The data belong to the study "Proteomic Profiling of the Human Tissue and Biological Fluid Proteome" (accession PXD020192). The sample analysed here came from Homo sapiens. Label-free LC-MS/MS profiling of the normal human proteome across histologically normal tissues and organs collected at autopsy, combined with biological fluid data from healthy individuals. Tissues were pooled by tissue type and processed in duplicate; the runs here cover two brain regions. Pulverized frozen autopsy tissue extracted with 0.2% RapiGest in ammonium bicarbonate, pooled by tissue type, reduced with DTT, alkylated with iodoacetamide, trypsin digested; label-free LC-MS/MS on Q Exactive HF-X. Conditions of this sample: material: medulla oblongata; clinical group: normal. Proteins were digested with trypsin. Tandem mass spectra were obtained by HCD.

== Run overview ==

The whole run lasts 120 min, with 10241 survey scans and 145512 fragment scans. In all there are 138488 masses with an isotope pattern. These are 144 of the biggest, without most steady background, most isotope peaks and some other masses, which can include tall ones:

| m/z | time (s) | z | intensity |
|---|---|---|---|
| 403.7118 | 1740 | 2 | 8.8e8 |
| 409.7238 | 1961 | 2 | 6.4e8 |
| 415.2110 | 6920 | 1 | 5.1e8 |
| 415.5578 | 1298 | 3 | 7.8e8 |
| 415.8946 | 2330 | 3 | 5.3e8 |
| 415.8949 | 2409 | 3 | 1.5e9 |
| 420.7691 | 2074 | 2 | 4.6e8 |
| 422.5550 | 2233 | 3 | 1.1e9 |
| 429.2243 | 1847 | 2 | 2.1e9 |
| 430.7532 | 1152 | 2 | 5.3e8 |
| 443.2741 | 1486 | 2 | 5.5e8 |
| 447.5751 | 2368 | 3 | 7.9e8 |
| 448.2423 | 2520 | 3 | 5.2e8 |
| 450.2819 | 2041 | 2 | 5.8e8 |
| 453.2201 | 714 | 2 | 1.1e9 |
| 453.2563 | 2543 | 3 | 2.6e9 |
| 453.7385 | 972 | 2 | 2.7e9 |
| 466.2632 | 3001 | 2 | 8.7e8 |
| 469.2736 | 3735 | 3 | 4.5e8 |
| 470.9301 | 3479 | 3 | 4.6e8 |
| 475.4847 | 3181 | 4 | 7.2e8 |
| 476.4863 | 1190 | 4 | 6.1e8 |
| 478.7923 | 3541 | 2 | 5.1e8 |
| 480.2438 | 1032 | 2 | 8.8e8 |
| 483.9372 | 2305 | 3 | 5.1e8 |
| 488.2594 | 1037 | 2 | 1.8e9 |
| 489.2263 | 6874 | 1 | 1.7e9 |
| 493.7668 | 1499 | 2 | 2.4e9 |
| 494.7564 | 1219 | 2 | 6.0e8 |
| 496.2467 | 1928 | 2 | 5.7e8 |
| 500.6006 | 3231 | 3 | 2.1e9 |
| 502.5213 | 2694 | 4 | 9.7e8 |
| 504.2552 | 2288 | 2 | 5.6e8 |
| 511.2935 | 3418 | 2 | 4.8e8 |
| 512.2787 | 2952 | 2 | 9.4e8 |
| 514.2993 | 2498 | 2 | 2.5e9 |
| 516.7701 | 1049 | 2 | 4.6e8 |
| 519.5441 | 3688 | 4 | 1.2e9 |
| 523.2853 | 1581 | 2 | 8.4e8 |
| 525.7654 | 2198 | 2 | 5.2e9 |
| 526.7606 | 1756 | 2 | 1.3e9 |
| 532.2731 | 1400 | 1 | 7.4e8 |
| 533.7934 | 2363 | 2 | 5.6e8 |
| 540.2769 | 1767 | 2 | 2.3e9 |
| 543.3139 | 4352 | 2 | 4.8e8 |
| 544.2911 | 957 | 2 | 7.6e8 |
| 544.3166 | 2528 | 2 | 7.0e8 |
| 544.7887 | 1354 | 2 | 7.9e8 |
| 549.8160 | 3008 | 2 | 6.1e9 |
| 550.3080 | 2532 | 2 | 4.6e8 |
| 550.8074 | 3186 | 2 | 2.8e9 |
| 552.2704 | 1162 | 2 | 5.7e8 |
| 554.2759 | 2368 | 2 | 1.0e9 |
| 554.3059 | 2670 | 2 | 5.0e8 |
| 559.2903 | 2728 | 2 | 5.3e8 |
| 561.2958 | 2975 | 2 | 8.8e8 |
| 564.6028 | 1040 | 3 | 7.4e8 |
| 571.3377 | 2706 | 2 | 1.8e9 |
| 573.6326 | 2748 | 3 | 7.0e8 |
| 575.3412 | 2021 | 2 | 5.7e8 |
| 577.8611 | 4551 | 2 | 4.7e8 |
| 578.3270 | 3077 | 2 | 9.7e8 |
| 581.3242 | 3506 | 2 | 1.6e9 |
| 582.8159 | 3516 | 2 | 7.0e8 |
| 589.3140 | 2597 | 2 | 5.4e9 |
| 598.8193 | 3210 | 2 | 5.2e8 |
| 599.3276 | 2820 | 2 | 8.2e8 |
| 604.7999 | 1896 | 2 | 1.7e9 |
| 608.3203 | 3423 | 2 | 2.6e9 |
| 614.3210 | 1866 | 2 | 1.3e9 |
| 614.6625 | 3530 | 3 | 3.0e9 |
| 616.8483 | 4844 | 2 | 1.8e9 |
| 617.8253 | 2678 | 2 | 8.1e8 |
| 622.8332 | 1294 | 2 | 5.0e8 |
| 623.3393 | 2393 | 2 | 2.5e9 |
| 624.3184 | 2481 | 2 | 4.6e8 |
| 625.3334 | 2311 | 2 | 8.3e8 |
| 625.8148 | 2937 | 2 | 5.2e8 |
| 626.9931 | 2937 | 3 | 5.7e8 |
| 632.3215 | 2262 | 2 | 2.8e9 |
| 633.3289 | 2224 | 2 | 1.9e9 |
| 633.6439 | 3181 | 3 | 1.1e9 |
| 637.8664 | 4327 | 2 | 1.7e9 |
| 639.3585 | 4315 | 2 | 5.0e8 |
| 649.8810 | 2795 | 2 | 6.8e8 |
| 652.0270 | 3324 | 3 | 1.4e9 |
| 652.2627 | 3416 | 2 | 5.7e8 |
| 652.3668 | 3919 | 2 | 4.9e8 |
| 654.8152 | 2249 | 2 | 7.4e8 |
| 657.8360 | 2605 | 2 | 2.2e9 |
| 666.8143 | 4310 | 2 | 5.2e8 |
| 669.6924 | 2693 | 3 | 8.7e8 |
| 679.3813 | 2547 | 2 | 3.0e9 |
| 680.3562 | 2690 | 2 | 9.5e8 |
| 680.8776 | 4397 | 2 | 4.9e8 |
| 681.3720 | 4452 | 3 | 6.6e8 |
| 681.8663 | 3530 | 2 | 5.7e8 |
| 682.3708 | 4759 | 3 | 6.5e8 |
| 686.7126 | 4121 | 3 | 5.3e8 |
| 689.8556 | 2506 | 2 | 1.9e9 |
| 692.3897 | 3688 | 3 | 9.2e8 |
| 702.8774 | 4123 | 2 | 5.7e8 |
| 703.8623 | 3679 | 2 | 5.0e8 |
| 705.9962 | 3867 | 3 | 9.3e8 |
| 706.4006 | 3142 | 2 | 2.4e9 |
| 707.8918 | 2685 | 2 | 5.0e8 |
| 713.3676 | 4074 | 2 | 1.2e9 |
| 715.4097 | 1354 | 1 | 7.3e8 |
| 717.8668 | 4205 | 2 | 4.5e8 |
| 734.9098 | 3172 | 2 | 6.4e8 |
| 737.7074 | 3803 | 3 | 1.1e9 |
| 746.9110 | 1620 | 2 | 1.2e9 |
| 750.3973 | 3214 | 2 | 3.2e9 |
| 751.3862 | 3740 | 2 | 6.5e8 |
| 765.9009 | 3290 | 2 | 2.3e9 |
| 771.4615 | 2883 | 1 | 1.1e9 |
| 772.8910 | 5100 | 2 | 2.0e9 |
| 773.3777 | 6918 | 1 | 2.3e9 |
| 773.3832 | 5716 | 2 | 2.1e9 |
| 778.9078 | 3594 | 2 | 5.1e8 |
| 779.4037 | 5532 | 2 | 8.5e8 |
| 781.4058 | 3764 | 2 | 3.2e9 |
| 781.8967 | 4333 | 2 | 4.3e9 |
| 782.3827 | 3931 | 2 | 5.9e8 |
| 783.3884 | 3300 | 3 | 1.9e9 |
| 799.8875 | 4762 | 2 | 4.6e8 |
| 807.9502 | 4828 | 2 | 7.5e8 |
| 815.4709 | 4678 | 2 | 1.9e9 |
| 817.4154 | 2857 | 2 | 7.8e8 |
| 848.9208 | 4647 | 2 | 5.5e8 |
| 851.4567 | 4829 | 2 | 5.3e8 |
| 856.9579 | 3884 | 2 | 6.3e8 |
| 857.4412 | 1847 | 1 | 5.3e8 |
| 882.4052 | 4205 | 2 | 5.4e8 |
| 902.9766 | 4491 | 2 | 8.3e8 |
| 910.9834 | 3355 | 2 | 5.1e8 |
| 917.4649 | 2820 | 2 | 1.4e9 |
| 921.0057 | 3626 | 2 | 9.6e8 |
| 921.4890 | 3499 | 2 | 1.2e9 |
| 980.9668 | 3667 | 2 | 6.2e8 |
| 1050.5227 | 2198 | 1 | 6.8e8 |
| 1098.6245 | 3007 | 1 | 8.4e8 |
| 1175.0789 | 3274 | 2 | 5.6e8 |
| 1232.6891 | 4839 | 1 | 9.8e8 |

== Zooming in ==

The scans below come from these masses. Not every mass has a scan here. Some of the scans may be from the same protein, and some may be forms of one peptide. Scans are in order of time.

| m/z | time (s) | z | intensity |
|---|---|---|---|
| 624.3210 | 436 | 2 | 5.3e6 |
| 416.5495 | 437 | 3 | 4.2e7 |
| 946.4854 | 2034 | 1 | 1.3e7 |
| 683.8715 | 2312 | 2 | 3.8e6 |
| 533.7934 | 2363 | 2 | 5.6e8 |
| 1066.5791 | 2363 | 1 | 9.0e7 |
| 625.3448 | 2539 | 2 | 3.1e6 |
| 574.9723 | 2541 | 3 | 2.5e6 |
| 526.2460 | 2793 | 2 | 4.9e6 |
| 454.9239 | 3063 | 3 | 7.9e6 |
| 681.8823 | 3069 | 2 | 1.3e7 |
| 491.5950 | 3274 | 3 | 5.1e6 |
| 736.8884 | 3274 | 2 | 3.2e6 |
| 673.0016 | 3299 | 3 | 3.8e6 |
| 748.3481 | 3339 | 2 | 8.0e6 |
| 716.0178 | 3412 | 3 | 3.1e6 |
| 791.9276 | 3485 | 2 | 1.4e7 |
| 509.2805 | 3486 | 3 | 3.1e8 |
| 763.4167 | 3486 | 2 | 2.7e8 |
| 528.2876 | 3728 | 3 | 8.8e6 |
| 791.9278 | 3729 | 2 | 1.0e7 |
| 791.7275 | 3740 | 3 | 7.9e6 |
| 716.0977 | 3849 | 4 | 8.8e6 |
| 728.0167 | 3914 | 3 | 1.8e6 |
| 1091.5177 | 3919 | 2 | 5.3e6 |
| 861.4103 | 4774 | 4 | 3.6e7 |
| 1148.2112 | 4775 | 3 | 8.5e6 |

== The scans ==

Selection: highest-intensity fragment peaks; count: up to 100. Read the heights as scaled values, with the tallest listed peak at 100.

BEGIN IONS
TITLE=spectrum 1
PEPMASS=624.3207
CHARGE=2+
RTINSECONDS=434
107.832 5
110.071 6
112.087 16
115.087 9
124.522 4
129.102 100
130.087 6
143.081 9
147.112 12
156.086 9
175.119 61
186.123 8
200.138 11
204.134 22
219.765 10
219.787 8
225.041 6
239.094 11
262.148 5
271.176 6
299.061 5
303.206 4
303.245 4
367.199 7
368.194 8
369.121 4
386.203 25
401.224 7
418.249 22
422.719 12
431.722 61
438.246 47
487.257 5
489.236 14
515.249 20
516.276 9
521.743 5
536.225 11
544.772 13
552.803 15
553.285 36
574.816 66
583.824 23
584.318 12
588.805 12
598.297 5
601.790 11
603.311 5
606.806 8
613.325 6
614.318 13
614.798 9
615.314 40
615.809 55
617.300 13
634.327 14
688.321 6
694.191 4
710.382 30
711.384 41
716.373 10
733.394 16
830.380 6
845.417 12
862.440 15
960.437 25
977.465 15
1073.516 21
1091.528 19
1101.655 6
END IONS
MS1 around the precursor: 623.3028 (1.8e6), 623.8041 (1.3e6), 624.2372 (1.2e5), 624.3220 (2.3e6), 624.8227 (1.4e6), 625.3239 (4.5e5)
Candidate peptides: {"AAKDEVSESRR": 0.99}
What each peak is: 175.119 = y1, 418.249 = y3, 634.327 = y5, 733.394 = y6, 367.199 = y6^2+, 862.440 = y7, 431.722 = y7^2+, 977.465 = y8, 489.236 = y8^2+, 553.285 = y9^2+, 588.805 = y10^2+, 143.081 = b2, 271.176 = b3, 386.203 = b4, 515.249 = b5, 614.318 = b6, 830.380 = b8, 1073.516 = b10, 401.224 = y3-NH3, 617.300 = y5-NH3, 716.373 = y6-NH3, 845.417 = y7-NH3, 422.719 = y7-H2O^2+, 960.437 = y8-NH3, 544.772 = y9-NH3^2+, 368.194 = b4-H2O, 115.087 = a2, 615.314 = precursor-H2O^2+, 615.809 = precursor-NH3^2+, 200.138 = internal AK, 112.087 = imm(R-NH3)

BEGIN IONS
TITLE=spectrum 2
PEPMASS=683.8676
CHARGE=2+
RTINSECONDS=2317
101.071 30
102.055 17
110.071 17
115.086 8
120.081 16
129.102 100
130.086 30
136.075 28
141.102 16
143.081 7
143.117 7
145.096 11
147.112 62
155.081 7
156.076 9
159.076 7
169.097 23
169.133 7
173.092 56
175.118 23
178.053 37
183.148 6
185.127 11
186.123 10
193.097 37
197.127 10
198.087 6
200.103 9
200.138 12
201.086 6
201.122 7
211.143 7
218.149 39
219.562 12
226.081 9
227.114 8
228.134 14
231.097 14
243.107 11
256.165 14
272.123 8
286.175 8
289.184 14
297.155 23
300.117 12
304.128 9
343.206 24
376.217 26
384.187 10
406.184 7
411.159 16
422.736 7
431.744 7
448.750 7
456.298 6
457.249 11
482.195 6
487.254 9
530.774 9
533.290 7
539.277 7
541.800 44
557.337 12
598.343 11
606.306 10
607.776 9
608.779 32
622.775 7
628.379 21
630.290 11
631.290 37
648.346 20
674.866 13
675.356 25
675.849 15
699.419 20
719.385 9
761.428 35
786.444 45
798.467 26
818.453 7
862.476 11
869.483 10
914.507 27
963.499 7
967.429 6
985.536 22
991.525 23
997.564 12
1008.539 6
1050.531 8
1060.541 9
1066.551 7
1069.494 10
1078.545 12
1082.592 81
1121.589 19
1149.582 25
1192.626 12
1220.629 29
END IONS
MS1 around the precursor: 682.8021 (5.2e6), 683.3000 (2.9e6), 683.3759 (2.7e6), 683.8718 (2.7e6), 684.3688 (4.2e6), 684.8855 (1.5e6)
Candidate peptides: none found

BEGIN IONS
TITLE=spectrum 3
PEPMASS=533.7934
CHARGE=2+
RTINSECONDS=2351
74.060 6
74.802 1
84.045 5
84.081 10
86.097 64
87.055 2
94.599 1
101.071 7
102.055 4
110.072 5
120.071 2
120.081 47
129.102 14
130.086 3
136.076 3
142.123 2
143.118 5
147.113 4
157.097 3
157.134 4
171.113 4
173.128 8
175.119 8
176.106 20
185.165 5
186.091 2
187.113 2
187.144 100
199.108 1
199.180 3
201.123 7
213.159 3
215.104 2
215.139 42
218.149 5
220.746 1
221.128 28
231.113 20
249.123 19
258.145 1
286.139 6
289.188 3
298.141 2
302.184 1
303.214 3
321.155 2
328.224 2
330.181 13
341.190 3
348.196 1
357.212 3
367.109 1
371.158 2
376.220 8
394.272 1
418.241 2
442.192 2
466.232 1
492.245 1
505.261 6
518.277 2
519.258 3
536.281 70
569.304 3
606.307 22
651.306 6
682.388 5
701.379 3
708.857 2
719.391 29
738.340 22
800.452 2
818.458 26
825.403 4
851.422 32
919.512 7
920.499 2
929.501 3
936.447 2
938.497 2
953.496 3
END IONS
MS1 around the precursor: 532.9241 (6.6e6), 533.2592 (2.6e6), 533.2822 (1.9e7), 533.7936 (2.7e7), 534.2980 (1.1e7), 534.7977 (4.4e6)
Candidate peptides: {"FTVLTESAAK": 0.99}
What each peak is: 147.113 = y1, 218.149 = y2, 289.188 = y3, 376.220 = y4, 505.261 = y5, 606.307 = y6, 719.391 = y7, 818.458 = y8, 919.512 = y9, 249.123 = b2, 348.196 = b3, 129.102 = y1-H2O, 130.086 = y1-NH3, 201.123 = y2-NH3, 701.379 = y7-H2O, 800.452 = y8-H2O, 231.113 = b2-H2O, 330.181 = b3-H2O, 221.128 = a2, 185.165 = internal VL-CO, 187.144 = internal LT-CO, 213.159 = internal VL, 215.139 = internal LT, 74.060 = imm(T), 84.045 = imm(E-H2O), 84.081 = imm(K-NH3), 86.097 = imm(L/I), 102.055 = imm(E), 120.081 = imm(F)

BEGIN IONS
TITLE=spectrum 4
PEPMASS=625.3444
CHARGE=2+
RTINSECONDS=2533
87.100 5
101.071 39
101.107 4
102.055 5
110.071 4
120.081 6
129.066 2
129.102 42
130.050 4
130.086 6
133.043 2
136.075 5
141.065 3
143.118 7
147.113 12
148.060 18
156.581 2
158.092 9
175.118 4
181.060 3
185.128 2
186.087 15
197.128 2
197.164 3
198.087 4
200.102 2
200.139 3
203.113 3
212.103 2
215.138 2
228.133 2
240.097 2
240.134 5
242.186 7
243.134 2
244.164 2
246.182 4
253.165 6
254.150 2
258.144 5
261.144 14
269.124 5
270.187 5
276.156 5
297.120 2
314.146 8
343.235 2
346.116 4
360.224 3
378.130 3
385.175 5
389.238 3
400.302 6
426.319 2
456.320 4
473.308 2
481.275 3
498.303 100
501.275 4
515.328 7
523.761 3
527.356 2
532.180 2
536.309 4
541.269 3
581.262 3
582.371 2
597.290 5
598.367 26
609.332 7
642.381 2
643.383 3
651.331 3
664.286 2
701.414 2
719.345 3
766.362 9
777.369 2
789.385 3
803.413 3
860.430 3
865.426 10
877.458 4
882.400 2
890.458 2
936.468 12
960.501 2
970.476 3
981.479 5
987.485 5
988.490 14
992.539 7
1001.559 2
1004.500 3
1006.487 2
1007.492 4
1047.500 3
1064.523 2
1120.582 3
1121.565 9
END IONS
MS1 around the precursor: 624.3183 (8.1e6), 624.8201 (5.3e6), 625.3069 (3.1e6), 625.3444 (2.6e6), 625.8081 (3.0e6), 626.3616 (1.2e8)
Candidate peptides: {"KEYQDLLNVK": 0.90}
What each peak is: 147.113 = y1, 246.182 = y2, 360.224 = y3, 473.308 = y4, 701.414 = y6, 992.539 = y8, 1121.565 = y9, 258.144 = b2, 664.286 = b5, 777.369 = b6, 890.458 = b7, 1004.500 = b8, 129.102 = y1-H2O, 130.086 = y1-NH3, 240.134 = b2-H2O, 987.485 = b8-NH3, 101.107 = a1, 101.071 = imm(Q), 102.055 = imm(E), 136.075 = imm(Y)

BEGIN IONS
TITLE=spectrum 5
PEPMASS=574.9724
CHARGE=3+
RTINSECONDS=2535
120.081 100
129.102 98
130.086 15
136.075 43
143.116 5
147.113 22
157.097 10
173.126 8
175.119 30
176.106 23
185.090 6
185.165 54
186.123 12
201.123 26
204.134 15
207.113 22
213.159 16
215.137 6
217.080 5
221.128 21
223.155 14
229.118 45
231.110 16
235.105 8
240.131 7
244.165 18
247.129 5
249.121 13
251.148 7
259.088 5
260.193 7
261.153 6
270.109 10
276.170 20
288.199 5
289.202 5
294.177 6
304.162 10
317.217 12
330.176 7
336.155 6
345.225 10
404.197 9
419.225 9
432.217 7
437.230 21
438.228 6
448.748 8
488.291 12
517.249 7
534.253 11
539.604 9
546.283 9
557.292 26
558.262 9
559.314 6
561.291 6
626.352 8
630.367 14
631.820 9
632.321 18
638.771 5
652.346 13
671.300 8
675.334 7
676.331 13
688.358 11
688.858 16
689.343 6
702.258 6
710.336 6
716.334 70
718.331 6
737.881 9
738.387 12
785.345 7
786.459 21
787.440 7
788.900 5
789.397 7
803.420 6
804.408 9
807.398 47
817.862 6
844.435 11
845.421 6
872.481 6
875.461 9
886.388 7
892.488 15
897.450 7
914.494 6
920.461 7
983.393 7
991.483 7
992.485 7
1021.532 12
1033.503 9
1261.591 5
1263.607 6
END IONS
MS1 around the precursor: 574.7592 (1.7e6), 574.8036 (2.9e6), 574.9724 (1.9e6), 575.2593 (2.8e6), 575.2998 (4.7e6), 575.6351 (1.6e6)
Candidate peptides: {"FTVLTESAAKNTDAVR": 0.99}
What each peak is: 175.119 = y1, 345.225 = y3, 561.291 = y5, 675.334 = y6, 803.420 = y7, 631.820 = y12^2+, 688.358 = y13^2+, 737.881 = y14^2+, 249.121 = b2, 920.461 = b9, 632.321 = b12^2+, 231.110 = b2-H2O, 330.176 = b3-H2O, 221.128 = a2, 120.081 = imm(F), 688.858 = y13^2+ isotope, 738.387 = y14^2+ isotope

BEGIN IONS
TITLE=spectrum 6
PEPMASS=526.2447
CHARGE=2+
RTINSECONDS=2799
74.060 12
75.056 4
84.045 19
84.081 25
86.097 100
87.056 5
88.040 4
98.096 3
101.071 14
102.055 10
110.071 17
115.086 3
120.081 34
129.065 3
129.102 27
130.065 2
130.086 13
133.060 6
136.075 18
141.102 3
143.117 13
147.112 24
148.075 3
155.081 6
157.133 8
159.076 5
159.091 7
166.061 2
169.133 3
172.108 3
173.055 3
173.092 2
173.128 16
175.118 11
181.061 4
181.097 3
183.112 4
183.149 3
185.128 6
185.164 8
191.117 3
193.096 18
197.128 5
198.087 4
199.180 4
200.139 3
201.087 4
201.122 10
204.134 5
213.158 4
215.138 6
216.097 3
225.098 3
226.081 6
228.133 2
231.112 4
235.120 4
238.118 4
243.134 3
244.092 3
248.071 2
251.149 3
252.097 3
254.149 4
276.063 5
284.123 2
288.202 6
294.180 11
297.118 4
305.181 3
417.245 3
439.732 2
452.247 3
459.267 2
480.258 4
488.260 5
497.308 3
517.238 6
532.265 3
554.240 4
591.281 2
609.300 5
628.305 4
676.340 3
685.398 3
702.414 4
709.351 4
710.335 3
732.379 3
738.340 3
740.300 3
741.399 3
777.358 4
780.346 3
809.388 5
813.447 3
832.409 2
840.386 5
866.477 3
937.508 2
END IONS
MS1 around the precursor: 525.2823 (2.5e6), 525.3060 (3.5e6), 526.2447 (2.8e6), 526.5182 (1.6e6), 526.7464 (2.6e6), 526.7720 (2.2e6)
Candidate peptides: {"QNAEEWFK": 0.98}
What each peak is: 147.112 = y1, 294.180 = y2, 480.258 = y3, 609.300 = y4, 738.340 = y5, 129.102 = y1-H2O, 130.086 = y1-NH3, 225.098 = b2-H2O, 226.081 = b2-NH3, 297.118 = b3-NH3, 740.300 = b6-H2O, 101.071 = a1, 517.238 = precursor-H2O^2+, 84.045 = imm(E-H2O), 84.081 = imm(K-NH3), 87.056 = imm(N), 102.055 = imm(E), 120.081 = imm(F), 159.091 = imm(W)

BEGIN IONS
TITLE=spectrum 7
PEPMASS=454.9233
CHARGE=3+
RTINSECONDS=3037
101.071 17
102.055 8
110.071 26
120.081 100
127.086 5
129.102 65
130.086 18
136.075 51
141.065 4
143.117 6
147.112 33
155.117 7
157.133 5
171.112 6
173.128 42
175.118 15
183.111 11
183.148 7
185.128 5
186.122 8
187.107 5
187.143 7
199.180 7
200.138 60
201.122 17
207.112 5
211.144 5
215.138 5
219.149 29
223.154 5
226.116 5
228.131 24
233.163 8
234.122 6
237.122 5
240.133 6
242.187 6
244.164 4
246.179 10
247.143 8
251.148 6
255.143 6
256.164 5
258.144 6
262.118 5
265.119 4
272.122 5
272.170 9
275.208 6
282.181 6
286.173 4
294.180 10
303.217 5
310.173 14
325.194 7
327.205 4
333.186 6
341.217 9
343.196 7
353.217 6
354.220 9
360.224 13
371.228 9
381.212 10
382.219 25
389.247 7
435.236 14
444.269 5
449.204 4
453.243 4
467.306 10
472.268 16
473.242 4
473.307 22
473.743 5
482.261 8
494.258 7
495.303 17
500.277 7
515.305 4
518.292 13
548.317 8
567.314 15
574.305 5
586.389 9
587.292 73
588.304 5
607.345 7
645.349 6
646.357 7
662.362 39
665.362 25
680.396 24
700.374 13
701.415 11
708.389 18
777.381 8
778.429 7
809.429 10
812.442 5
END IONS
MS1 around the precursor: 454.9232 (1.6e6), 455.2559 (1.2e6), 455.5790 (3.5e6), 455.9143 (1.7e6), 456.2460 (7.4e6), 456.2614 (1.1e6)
Relative to scan 4, the neutral mass is about 113.07 Da heavier. Recurring here: that scan's y1, y2, y3, y4 and y6. Moved by the same mass: that scan's b2 to 371.228 (b3 here).
Candidate peptides: {"LKEYQDLLNVK": 0.99}
What each peak is: 147.112 = y1, 246.179 = y2, 360.224 = y3, 473.307 = y4, 586.389 = y5, 701.415 = y6, 242.187 = b2, 371.228 = b3, 662.362 = b5, 777.381 = b6, 129.102 = y1-H2O, 130.086 = y1-NH3, 343.196 = y3-NH3, 812.442 = y7-NH3, 353.217 = b3-H2O, 101.071 = imm(Q), 102.055 = imm(E), 136.075 = imm(Y)

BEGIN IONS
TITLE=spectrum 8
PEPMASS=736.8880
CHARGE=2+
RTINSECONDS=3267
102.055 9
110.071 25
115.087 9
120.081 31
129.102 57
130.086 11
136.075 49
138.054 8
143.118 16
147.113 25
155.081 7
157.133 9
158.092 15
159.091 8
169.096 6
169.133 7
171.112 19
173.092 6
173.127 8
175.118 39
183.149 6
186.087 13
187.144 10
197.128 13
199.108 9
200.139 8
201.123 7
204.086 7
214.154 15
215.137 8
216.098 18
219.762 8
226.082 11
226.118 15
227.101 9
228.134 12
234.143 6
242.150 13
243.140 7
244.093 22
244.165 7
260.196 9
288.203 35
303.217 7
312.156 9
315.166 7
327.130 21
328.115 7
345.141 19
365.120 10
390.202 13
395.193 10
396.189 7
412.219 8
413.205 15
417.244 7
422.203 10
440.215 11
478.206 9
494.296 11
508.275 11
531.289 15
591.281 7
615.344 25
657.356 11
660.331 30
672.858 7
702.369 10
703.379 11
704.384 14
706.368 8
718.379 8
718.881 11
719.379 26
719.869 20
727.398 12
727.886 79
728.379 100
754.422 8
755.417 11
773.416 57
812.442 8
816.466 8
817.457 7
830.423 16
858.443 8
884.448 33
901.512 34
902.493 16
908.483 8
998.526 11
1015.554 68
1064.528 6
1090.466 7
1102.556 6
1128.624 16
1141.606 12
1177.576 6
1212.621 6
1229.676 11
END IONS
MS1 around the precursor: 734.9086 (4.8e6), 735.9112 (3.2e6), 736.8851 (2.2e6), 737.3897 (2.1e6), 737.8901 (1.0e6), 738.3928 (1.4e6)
Candidate peptides: {"QDTINKLENELR": 0.99}
What each peak is: 175.118 = y1, 288.203 = y2, 417.244 = y3, 531.289 = y4, 660.331 = y5, 773.416 = y6, 901.512 = y7, 1015.554 = y8, 508.275 = y8^2+, 1128.624 = y9, 1229.676 = y10, 615.344 = y10^2+, 672.858 = y11^2+, 244.093 = b2, 345.141 = b3, 158.092 = y1-NH3, 998.526 = y8-NH3, 226.082 = b2-H2O, 327.130 = b3-H2O, 328.115 = b3-NH3, 440.215 = b4-H2O, 216.098 = a2, 727.886 = precursor-H2O^2+, 728.379 = precursor-NH3^2+, 187.144 = internal TI-CO, 197.128 = internal TI-H2O, 200.139 = internal IN-CO, 215.137 = internal TI, 228.134 = internal IN, 102.055 = imm(E)

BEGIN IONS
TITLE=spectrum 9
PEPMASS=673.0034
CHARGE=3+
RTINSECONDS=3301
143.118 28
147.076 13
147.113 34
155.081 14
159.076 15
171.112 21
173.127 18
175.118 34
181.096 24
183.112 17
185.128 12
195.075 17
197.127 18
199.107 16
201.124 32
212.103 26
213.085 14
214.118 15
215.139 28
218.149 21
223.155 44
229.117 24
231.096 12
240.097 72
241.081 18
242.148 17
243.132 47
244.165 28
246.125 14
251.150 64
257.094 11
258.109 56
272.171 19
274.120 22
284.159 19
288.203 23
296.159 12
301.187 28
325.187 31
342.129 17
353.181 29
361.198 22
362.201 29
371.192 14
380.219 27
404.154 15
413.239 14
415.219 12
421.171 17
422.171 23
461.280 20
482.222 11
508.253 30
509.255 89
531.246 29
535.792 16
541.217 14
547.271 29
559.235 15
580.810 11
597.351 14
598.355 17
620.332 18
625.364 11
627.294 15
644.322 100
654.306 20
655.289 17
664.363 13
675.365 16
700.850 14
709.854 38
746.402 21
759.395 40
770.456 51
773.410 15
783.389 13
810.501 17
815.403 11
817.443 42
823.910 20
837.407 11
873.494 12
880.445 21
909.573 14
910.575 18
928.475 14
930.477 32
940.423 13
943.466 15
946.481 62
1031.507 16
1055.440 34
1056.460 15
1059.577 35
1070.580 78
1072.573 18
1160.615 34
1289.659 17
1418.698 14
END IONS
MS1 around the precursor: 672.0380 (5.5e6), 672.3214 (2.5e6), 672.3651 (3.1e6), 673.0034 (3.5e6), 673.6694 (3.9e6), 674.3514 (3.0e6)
Candidate peptides: {"EQIEVEETIEAAKAEEAK": 0.99}
What each peak is: 147.113 = y1, 218.149 = y2, 547.271 = y5, 675.365 = y6, 746.402 = y7, 817.443 = y8, 946.481 = y9, 1059.577 = y10, 1160.615 = y11, 580.810 = y11^2+, 1289.659 = y12, 1418.698 = y13, 709.854 = y13^2+, 759.395 = y14^2+, 823.910 = y15^2+, 880.445 = y16^2+, 258.109 = b2, 371.192 = b3, 201.124 = y2-NH3, 928.475 = y9-H2O, 700.850 = y13-H2O^2+, 815.403 = y15-NH3^2+, 240.097 = b2-H2O, 241.081 = b2-NH3, 353.181 = b3-H2O, 482.222 = b4-H2O, 940.423 = b8-H2O, 415.219 = internal TIEA

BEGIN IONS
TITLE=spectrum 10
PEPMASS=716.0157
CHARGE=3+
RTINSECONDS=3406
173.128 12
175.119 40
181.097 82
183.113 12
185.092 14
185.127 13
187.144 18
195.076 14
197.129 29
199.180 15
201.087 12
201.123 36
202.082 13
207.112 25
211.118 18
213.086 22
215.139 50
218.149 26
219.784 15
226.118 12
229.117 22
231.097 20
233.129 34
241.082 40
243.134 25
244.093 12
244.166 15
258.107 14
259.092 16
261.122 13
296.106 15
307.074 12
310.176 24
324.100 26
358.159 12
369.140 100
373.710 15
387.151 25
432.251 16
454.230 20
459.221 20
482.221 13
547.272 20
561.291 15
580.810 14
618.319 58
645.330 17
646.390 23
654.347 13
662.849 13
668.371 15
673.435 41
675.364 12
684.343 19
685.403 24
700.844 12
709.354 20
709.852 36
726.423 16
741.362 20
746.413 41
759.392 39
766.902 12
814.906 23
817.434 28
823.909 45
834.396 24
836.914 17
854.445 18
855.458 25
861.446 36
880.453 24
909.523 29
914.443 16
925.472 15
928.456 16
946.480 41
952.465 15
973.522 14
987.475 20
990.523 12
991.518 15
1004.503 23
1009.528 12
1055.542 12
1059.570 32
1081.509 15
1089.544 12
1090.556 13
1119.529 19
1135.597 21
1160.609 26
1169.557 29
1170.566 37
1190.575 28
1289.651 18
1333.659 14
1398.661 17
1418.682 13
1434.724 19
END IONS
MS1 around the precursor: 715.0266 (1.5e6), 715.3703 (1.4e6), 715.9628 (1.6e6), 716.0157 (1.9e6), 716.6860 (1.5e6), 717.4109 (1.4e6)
Relative to scan 9, this peptide measures about 129.04 Da heavier. Recurring here: scan 9's y11, y11^2+, y12, y13, y13^2+, y14^2+, y15^2+ and y16^2+. Shifted by that mass: that scan's b2 to 387.151 (b3 here).
Candidate peptides: {"EEQIEVEETIEAAKAEEAK": 0.99}
What each peak is: 218.149 = y2, 547.272 = y5, 675.364 = y6, 746.413 = y7, 373.710 = y7^2+, 817.434 = y8, 946.480 = y9, 1059.570 = y10, 1160.609 = y11, 580.810 = y11^2+, 1289.651 = y12, 645.330 = y12^2+, 1418.682 = y13, 709.852 = y13^2+, 759.392 = y14^2+, 823.909 = y15^2+, 880.453 = y16^2+, 259.092 = b2, 387.151 = b3, 201.123 = y2-NH3, 700.844 = y13-H2O^2+, 814.906 = y15-H2O^2+, 241.082 = b2-H2O, 369.140 = b3-H2O, 482.221 = b4-H2O, 231.097 = a2, 358.159 = internal EVE

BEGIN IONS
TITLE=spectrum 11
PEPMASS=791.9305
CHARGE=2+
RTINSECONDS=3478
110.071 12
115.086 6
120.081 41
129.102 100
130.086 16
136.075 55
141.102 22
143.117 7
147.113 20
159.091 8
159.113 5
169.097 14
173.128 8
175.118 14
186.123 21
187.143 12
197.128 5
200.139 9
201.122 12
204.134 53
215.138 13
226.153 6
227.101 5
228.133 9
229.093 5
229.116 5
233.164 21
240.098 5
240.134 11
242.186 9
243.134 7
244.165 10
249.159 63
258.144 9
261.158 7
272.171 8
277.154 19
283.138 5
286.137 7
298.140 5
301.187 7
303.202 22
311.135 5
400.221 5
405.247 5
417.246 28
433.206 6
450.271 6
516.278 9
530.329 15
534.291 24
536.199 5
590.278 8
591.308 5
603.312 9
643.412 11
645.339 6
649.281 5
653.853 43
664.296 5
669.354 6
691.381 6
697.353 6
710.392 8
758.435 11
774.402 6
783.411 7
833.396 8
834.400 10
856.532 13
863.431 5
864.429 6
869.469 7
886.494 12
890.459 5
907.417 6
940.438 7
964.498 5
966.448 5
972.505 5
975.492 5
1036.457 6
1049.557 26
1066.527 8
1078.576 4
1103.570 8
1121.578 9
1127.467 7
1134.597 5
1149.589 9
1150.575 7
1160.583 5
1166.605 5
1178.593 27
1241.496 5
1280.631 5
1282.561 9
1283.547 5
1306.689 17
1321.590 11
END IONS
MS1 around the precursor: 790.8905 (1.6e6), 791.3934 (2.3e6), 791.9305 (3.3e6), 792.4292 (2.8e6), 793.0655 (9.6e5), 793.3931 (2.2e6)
Candidate peptides: none found

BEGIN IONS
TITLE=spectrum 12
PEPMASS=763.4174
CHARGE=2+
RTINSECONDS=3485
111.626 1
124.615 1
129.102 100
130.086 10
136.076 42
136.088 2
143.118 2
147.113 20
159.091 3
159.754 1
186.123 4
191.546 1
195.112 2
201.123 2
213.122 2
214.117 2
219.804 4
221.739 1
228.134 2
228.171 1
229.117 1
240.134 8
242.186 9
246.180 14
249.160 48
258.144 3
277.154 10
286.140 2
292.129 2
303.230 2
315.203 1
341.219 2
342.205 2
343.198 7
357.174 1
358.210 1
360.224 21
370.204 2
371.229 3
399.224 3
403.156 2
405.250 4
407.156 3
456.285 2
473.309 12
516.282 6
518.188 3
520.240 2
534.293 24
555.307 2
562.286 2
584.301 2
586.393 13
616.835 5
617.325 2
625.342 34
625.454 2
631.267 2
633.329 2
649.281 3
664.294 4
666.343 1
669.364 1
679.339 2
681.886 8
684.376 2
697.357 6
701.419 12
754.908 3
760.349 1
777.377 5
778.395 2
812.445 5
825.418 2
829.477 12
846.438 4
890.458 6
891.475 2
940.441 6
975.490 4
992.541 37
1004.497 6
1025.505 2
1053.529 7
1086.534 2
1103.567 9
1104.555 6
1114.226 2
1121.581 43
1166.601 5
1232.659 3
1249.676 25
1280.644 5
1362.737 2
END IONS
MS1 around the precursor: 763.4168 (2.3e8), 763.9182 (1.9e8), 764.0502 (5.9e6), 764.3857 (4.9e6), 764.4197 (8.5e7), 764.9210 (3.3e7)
Compared with scan 7, the neutral mass is about 163.07 Da heavier. Recurring here: that scan's y1, y2, y3, y4, y5 and y6. Shifted by that mass: that scan's b2 to 405.250 (b3 here), b3 to 534.293 (b4 here), b5 to 825.418 (b6 here), b6 to 940.441 (b7 here).
Candidate peptides: {"YLKEYQDLLNVK": 0.99}
What each peak is: 147.113 = y1, 246.180 = y2, 360.224 = y3, 473.309 = y4, 586.393 = y5, 701.419 = y6, 829.477 = y7, 992.541 = y8, 1121.581 = y9, 1249.676 = y10, 625.342 = y10^2+, 681.886 = y11^2+, 277.154 = b2, 405.250 = b3, 534.293 = b4, 697.357 = b5, 825.418 = b6, 940.441 = b7, 1053.529 = b8, 1166.601 = b9, 1280.644 = b10, 129.102 = y1-H2O, 130.086 = y1-NH3, 228.171 = y2-H2O, 343.198 = y3-NH3, 456.285 = y4-NH3, 342.205 = y6-H2O^2+, 812.445 = y7-NH3, 1103.567 = y9-H2O, 1104.555 = y9-NH3, 1232.659 = y10-NH3, 616.835 = y10-NH3^2+, 516.282 = b4-H2O, 679.339 = b5-H2O, 249.160 = a2, 669.364 = a5, 754.908 = precursor-NH3^2+, 186.123 = internal NV-CO, 201.123 = internal DL-CO, 214.117 = internal NV, 228.134 = internal LN, 229.117 = internal DL, 240.134 = internal KE-H2O, 242.186 = internal LK, 258.144 = internal KE, 292.129 = internal YQ, 341.219 = internal LLN, 357.174 = internal QDL, 371.229 = internal LKE, 407.156 = internal YQD, 520.240 = internal YQDL, 136.076 = imm(Y)

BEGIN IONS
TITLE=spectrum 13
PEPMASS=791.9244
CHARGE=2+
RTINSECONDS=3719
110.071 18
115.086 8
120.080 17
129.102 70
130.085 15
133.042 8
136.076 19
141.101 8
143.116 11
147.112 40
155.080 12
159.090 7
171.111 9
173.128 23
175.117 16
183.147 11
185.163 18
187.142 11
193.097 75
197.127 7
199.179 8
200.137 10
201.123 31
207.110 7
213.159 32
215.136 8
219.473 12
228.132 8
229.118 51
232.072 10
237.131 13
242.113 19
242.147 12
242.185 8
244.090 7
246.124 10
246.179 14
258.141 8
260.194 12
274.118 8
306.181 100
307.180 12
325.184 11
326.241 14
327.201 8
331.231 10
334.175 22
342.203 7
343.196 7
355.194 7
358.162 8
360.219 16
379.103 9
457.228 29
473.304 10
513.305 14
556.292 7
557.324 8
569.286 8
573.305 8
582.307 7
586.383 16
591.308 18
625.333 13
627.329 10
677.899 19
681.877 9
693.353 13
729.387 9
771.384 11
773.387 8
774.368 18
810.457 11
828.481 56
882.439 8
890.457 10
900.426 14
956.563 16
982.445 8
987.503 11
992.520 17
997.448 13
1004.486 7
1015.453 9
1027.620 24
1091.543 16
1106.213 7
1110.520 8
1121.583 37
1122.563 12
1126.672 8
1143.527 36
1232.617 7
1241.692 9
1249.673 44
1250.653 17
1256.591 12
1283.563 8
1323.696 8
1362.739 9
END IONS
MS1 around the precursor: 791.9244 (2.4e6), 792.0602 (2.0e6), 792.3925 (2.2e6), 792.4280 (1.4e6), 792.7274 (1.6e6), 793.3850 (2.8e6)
Relative to scan 12, this peptide measures about 57.01 Da heavier. Shared peaks include that scan's y3, y4, y5, y8, y9, y10, y10^2+ and y11^2+. Shifted by that mass: that scan's b2 to 334.175, b4 to 591.308, b6 to 882.439, b7 to 997.448, b8 to 1110.520.
Candidate peptides: {"[+57.0215]-YLKEYQDLLNVK": 0.85}
What each peak is: 147.112 = y1, 246.179 = y2, 360.219 = y3, 473.304 = y4, 586.383 = y5, 992.520 = y8, 1121.583 = y9, 1249.673 = y10, 625.333 = y10^2+, 1362.739 = y11, 681.877 = y11^2+, 334.175 = b2, 591.308 = b4, 882.439 = b6, 997.448 = b7, 1110.520 = b8, 129.102 = y1-H2O, 130.085 = y1-NH3, 343.196 = y3-NH3, 342.203 = y6-H2O^2+, 1232.617 = y10-NH3, 573.305 = b4-H2O, 193.097 = a1, 306.181 = a2, 327.201 = internal LNV, 136.076 = imm(Y)

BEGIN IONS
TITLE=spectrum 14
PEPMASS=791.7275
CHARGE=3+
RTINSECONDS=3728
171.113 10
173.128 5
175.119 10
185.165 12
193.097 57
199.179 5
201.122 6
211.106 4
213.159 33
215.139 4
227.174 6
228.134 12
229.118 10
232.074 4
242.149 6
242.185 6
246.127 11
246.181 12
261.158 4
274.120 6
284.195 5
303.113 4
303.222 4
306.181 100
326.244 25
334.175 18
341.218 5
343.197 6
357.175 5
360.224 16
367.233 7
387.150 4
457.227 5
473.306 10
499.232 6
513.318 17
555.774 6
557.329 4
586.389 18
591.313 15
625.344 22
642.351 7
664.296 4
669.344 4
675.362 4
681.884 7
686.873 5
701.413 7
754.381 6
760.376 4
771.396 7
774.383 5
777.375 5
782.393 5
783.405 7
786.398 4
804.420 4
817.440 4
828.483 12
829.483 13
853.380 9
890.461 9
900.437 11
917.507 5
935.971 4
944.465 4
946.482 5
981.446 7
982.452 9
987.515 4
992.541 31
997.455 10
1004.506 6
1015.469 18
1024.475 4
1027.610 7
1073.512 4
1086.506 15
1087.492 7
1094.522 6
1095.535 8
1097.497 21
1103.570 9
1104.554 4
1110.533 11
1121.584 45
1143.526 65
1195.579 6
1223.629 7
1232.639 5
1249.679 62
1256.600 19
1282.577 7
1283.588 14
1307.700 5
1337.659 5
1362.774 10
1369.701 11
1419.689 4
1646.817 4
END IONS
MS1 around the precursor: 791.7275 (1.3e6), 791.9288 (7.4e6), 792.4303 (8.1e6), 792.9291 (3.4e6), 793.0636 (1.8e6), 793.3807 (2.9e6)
Candidate peptides: {"VQEEQIEVEETIEAAKAEEAK": 0.40}
What each peak is: 675.362 = y6, 817.440 = y8, 946.482 = y9, 1646.817 = y15, 944.465 = y17^2+, 1073.512 = y19^2+, 228.134 = b2, 357.175 = b3, 201.122 = y2-NH3, 935.971 = y17-NH3^2+, 211.106 = b2-NH3

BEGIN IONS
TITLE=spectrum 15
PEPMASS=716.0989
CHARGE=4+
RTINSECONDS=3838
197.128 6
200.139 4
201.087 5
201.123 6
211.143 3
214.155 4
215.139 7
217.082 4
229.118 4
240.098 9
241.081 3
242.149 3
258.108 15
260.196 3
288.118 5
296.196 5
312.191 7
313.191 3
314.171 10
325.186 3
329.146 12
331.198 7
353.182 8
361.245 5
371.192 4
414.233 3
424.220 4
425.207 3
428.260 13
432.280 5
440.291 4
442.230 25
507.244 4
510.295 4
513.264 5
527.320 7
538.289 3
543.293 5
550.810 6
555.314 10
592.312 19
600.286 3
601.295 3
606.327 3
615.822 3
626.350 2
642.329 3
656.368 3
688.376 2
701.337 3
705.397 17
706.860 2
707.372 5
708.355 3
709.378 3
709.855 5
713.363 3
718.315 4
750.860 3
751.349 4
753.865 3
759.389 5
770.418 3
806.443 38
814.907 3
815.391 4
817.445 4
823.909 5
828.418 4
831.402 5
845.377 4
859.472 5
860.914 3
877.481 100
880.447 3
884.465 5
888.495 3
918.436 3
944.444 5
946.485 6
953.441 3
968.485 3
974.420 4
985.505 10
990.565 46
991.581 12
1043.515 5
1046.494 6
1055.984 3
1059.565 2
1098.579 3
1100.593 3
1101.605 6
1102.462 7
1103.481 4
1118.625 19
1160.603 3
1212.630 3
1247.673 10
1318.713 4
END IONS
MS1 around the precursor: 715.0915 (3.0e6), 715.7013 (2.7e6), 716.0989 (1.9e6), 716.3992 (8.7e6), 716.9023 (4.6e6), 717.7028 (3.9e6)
Against scan 10, the neutral mass is about 715.34 Da heavier. The peaks in common include that scan's y8, y9, y10, y11, y13^2+, y14^2+, y15^2+ and y16^2+. Shifted by that mass: scan 10's b2 to 974.420 (b8 here).
Candidate peptides: {"YTSHVQEEQIEVEETIEAAKAEEAK": 0.90}
What each peak is: 817.445 = y8, 946.485 = y9, 1059.565 = y10, 1160.603 = y11, 709.855 = y13^2+, 759.389 = y14^2+, 823.909 = y15^2+, 880.447 = y16^2+, 845.377 = b7, 974.420 = b8, 200.139 = y2-H2O, 201.123 = y2-NH3, 701.337 = y13-NH3^2+, 814.907 = y15-H2O^2+, 815.391 = y15-NH3^2+

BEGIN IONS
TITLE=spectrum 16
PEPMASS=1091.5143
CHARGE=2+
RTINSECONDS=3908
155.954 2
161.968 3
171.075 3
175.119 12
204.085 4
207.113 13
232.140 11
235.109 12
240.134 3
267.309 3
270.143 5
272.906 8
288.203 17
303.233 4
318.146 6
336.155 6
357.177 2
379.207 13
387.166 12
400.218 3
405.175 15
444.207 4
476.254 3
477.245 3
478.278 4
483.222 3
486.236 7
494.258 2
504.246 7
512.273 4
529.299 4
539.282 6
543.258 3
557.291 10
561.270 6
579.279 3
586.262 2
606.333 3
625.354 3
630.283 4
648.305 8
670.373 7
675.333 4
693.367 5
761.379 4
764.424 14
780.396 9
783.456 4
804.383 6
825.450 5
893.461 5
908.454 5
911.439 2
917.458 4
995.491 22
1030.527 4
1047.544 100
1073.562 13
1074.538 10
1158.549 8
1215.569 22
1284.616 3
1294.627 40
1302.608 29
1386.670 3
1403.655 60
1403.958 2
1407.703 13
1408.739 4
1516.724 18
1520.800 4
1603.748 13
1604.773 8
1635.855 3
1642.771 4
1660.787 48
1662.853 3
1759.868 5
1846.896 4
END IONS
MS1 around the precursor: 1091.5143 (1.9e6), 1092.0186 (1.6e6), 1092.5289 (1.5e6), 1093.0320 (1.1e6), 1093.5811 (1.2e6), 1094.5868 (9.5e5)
Candidate peptides: {"SFTSVGSITSGYSQSSQVFGR": 0.90}
What each peak is: 175.119 = y1, 232.140 = y2, 379.207 = y3, 478.278 = y4, 606.333 = y5, 693.367 = y6, 780.396 = y7, 908.454 = y8, 995.491 = y9, 1158.549 = y10, 1215.569 = y11, 1302.608 = y12, 1403.655 = y13, 1516.724 = y14, 1603.748 = y15, 1660.787 = y16, 1759.868 = y17, 1846.896 = y18, 235.109 = b2, 336.155 = b3, 579.279 = b6, 1284.616 = y12-H2O, 1642.771 = y16-H2O, 318.146 = b3-H2O, 405.175 = b4-H2O, 504.246 = b5-H2O, 561.270 = b6-H2O, 648.305 = b7-H2O, 761.379 = b8-H2O, 207.113 = a2

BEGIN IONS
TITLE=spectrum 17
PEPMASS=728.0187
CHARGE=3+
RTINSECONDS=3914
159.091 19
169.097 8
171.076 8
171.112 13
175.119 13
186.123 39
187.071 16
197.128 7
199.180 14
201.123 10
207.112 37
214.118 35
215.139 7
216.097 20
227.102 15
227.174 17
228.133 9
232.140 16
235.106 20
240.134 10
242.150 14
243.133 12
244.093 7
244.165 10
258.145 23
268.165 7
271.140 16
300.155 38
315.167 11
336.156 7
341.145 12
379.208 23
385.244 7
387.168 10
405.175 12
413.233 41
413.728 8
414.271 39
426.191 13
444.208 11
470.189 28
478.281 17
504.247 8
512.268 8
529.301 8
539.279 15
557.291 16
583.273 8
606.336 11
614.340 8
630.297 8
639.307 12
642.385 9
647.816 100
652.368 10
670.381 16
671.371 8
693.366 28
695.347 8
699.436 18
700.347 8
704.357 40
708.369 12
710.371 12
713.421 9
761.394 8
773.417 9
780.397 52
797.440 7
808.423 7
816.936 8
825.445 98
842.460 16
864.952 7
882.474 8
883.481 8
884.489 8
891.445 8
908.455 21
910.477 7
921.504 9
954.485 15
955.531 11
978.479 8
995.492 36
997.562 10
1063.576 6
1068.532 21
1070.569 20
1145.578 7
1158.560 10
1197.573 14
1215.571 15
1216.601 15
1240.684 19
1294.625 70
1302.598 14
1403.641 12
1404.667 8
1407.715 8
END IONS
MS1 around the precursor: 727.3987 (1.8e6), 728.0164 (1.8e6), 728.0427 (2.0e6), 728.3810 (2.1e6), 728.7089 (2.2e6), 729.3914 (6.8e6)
Same neutral mass as scan 16, in a different charge state and at about the same time. The peaks in common include scan 16's y6, y7, y8, y9, y10, y11, y12 and y13.
Candidate peptides: {"SFTSVGSITSGYSQSSQVFGR": 0.99}
What each peak is: 175.119 = y1, 232.140 = y2, 379.208 = y3, 478.281 = y4, 606.336 = y5, 693.366 = y6, 780.397 = y7, 908.455 = y8, 995.492 = y9, 1158.560 = y10, 1215.571 = y11, 1302.598 = y12, 1403.641 = y13, 235.106 = b2, 336.156 = b3, 891.445 = y8-NH3, 978.479 = y9-NH3, 1197.573 = y11-H2O, 405.175 = b4-H2O, 504.247 = b5-H2O, 761.394 = b8-H2O, 207.112 = a2, 240.134 = internal GSI-H2O, 258.145 = internal GSI, 315.167 = internal SQV

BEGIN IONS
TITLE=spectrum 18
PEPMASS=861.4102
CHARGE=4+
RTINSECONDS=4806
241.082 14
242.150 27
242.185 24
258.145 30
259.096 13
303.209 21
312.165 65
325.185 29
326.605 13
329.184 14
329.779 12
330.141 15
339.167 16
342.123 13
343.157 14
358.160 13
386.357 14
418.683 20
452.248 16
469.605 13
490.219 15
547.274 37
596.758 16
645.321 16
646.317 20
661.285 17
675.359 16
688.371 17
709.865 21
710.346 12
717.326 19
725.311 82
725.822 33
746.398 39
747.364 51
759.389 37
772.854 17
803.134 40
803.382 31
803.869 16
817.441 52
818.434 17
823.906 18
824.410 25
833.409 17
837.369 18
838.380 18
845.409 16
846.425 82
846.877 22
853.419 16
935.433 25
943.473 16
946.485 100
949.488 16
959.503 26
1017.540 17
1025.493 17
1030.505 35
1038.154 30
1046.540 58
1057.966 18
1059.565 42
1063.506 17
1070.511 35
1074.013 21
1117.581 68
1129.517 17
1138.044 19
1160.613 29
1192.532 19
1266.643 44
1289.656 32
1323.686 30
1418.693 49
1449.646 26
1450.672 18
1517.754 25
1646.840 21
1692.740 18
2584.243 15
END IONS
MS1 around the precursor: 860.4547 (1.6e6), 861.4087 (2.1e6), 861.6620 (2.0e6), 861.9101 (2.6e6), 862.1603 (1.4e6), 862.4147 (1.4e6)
Against scan 15, this peptide measures about 581.25 Da heavier. Recurring here: that scan's y8, y9, y10, y11, y13^2+, y14^2+ and y15^2+.
Candidate peptides: {"SFPSYYTSHVQEEQIEVEETIEAAKAEEAK": 0.90}
What each peak is: 547.274 = y5, 675.359 = y6, 746.398 = y7, 817.441 = y8, 946.485 = y9, 1059.565 = y10, 1160.613 = y11, 1289.656 = y12, 645.321 = y12^2+, 1418.693 = y13, 709.865 = y13^2+, 1517.754 = y14, 759.389 = y14^2+, 1646.840 = y15, 823.906 = y15^2+, 1192.532 = b20^2+, 329.184 = y3-H2O, 358.160 = internal EVE, 824.410 = y15^2+ isotope

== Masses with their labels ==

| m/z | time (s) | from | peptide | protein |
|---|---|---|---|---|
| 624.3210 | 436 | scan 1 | AAKDEVSESRR | NEFL |
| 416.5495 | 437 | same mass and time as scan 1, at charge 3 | AAKDEVSESRR | NEFL |
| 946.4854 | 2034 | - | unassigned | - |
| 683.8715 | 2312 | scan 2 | unassigned | - |
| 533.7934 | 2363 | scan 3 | FTVLTESAAK | NEFL |
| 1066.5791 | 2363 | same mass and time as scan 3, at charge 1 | FTVLTESAAK | NEFL |
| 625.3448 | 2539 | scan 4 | KEYQDLLNVK | NEFL |
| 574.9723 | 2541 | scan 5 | FTVLTESAAKNTDAVR | NEFL |
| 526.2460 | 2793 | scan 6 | QNAEEWFK | NEFL |
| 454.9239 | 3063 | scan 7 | LKEYQDLLNVK | NEFL |
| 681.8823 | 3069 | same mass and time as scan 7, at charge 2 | LKEYQDLLNVK | NEFL |
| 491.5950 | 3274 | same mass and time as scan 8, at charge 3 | QDTINKLENELR | NEFL |
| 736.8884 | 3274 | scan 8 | QDTINKLENELR | NEFL |
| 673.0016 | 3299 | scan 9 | EQIEVEETIEAAKAEEAK | NEFL |
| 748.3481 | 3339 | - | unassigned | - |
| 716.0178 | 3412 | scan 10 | EEQIEVEETIEAAKAEEAK | NEFL |
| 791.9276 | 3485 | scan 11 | unassigned | - |
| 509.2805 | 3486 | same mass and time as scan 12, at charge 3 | YLKEYQDLLNVK | NEFL |
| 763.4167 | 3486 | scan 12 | YLKEYQDLLNVK | NEFL |
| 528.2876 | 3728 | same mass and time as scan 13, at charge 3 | [+57.0215]-YLKEYQDLLNVK | NEFL |
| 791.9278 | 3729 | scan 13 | [+57.0215]-YLKEYQDLLNVK | NEFL |
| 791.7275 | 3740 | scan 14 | VQEEQIEVEETIEAAKAEEAK (only a guess) | NEFL, if the peptide is right |
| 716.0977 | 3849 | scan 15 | YTSHVQEEQIEVEETIEAAKAEEAK | NEFL |
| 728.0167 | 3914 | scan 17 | SFTSVGSITSGYSQSSQVFGR | NEFL |
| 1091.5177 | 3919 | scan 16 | SFTSVGSITSGYSQSSQVFGR | NEFL |
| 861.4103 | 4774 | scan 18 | SFPSYYTSHVQEEQIEVEETIEAAKAEEAK | NEFL |
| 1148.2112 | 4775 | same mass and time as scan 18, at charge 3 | SFPSYYTSHVQEEQIEVEETIEAAKAEEAK | NEFL |

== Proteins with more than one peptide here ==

- Scans 1, 3, 4, 5, 6, 7, 8, 9, 10, 12, 13, 15, 16, 17 and 18: 13 peptides of Neurofilament light polypeptide (NEFL, P07196). These scans cover residues 274-281, 284-310, 348-359, 368-379, 401-421 and 438-467 of its 543 residues. Scan 14 may belong here too.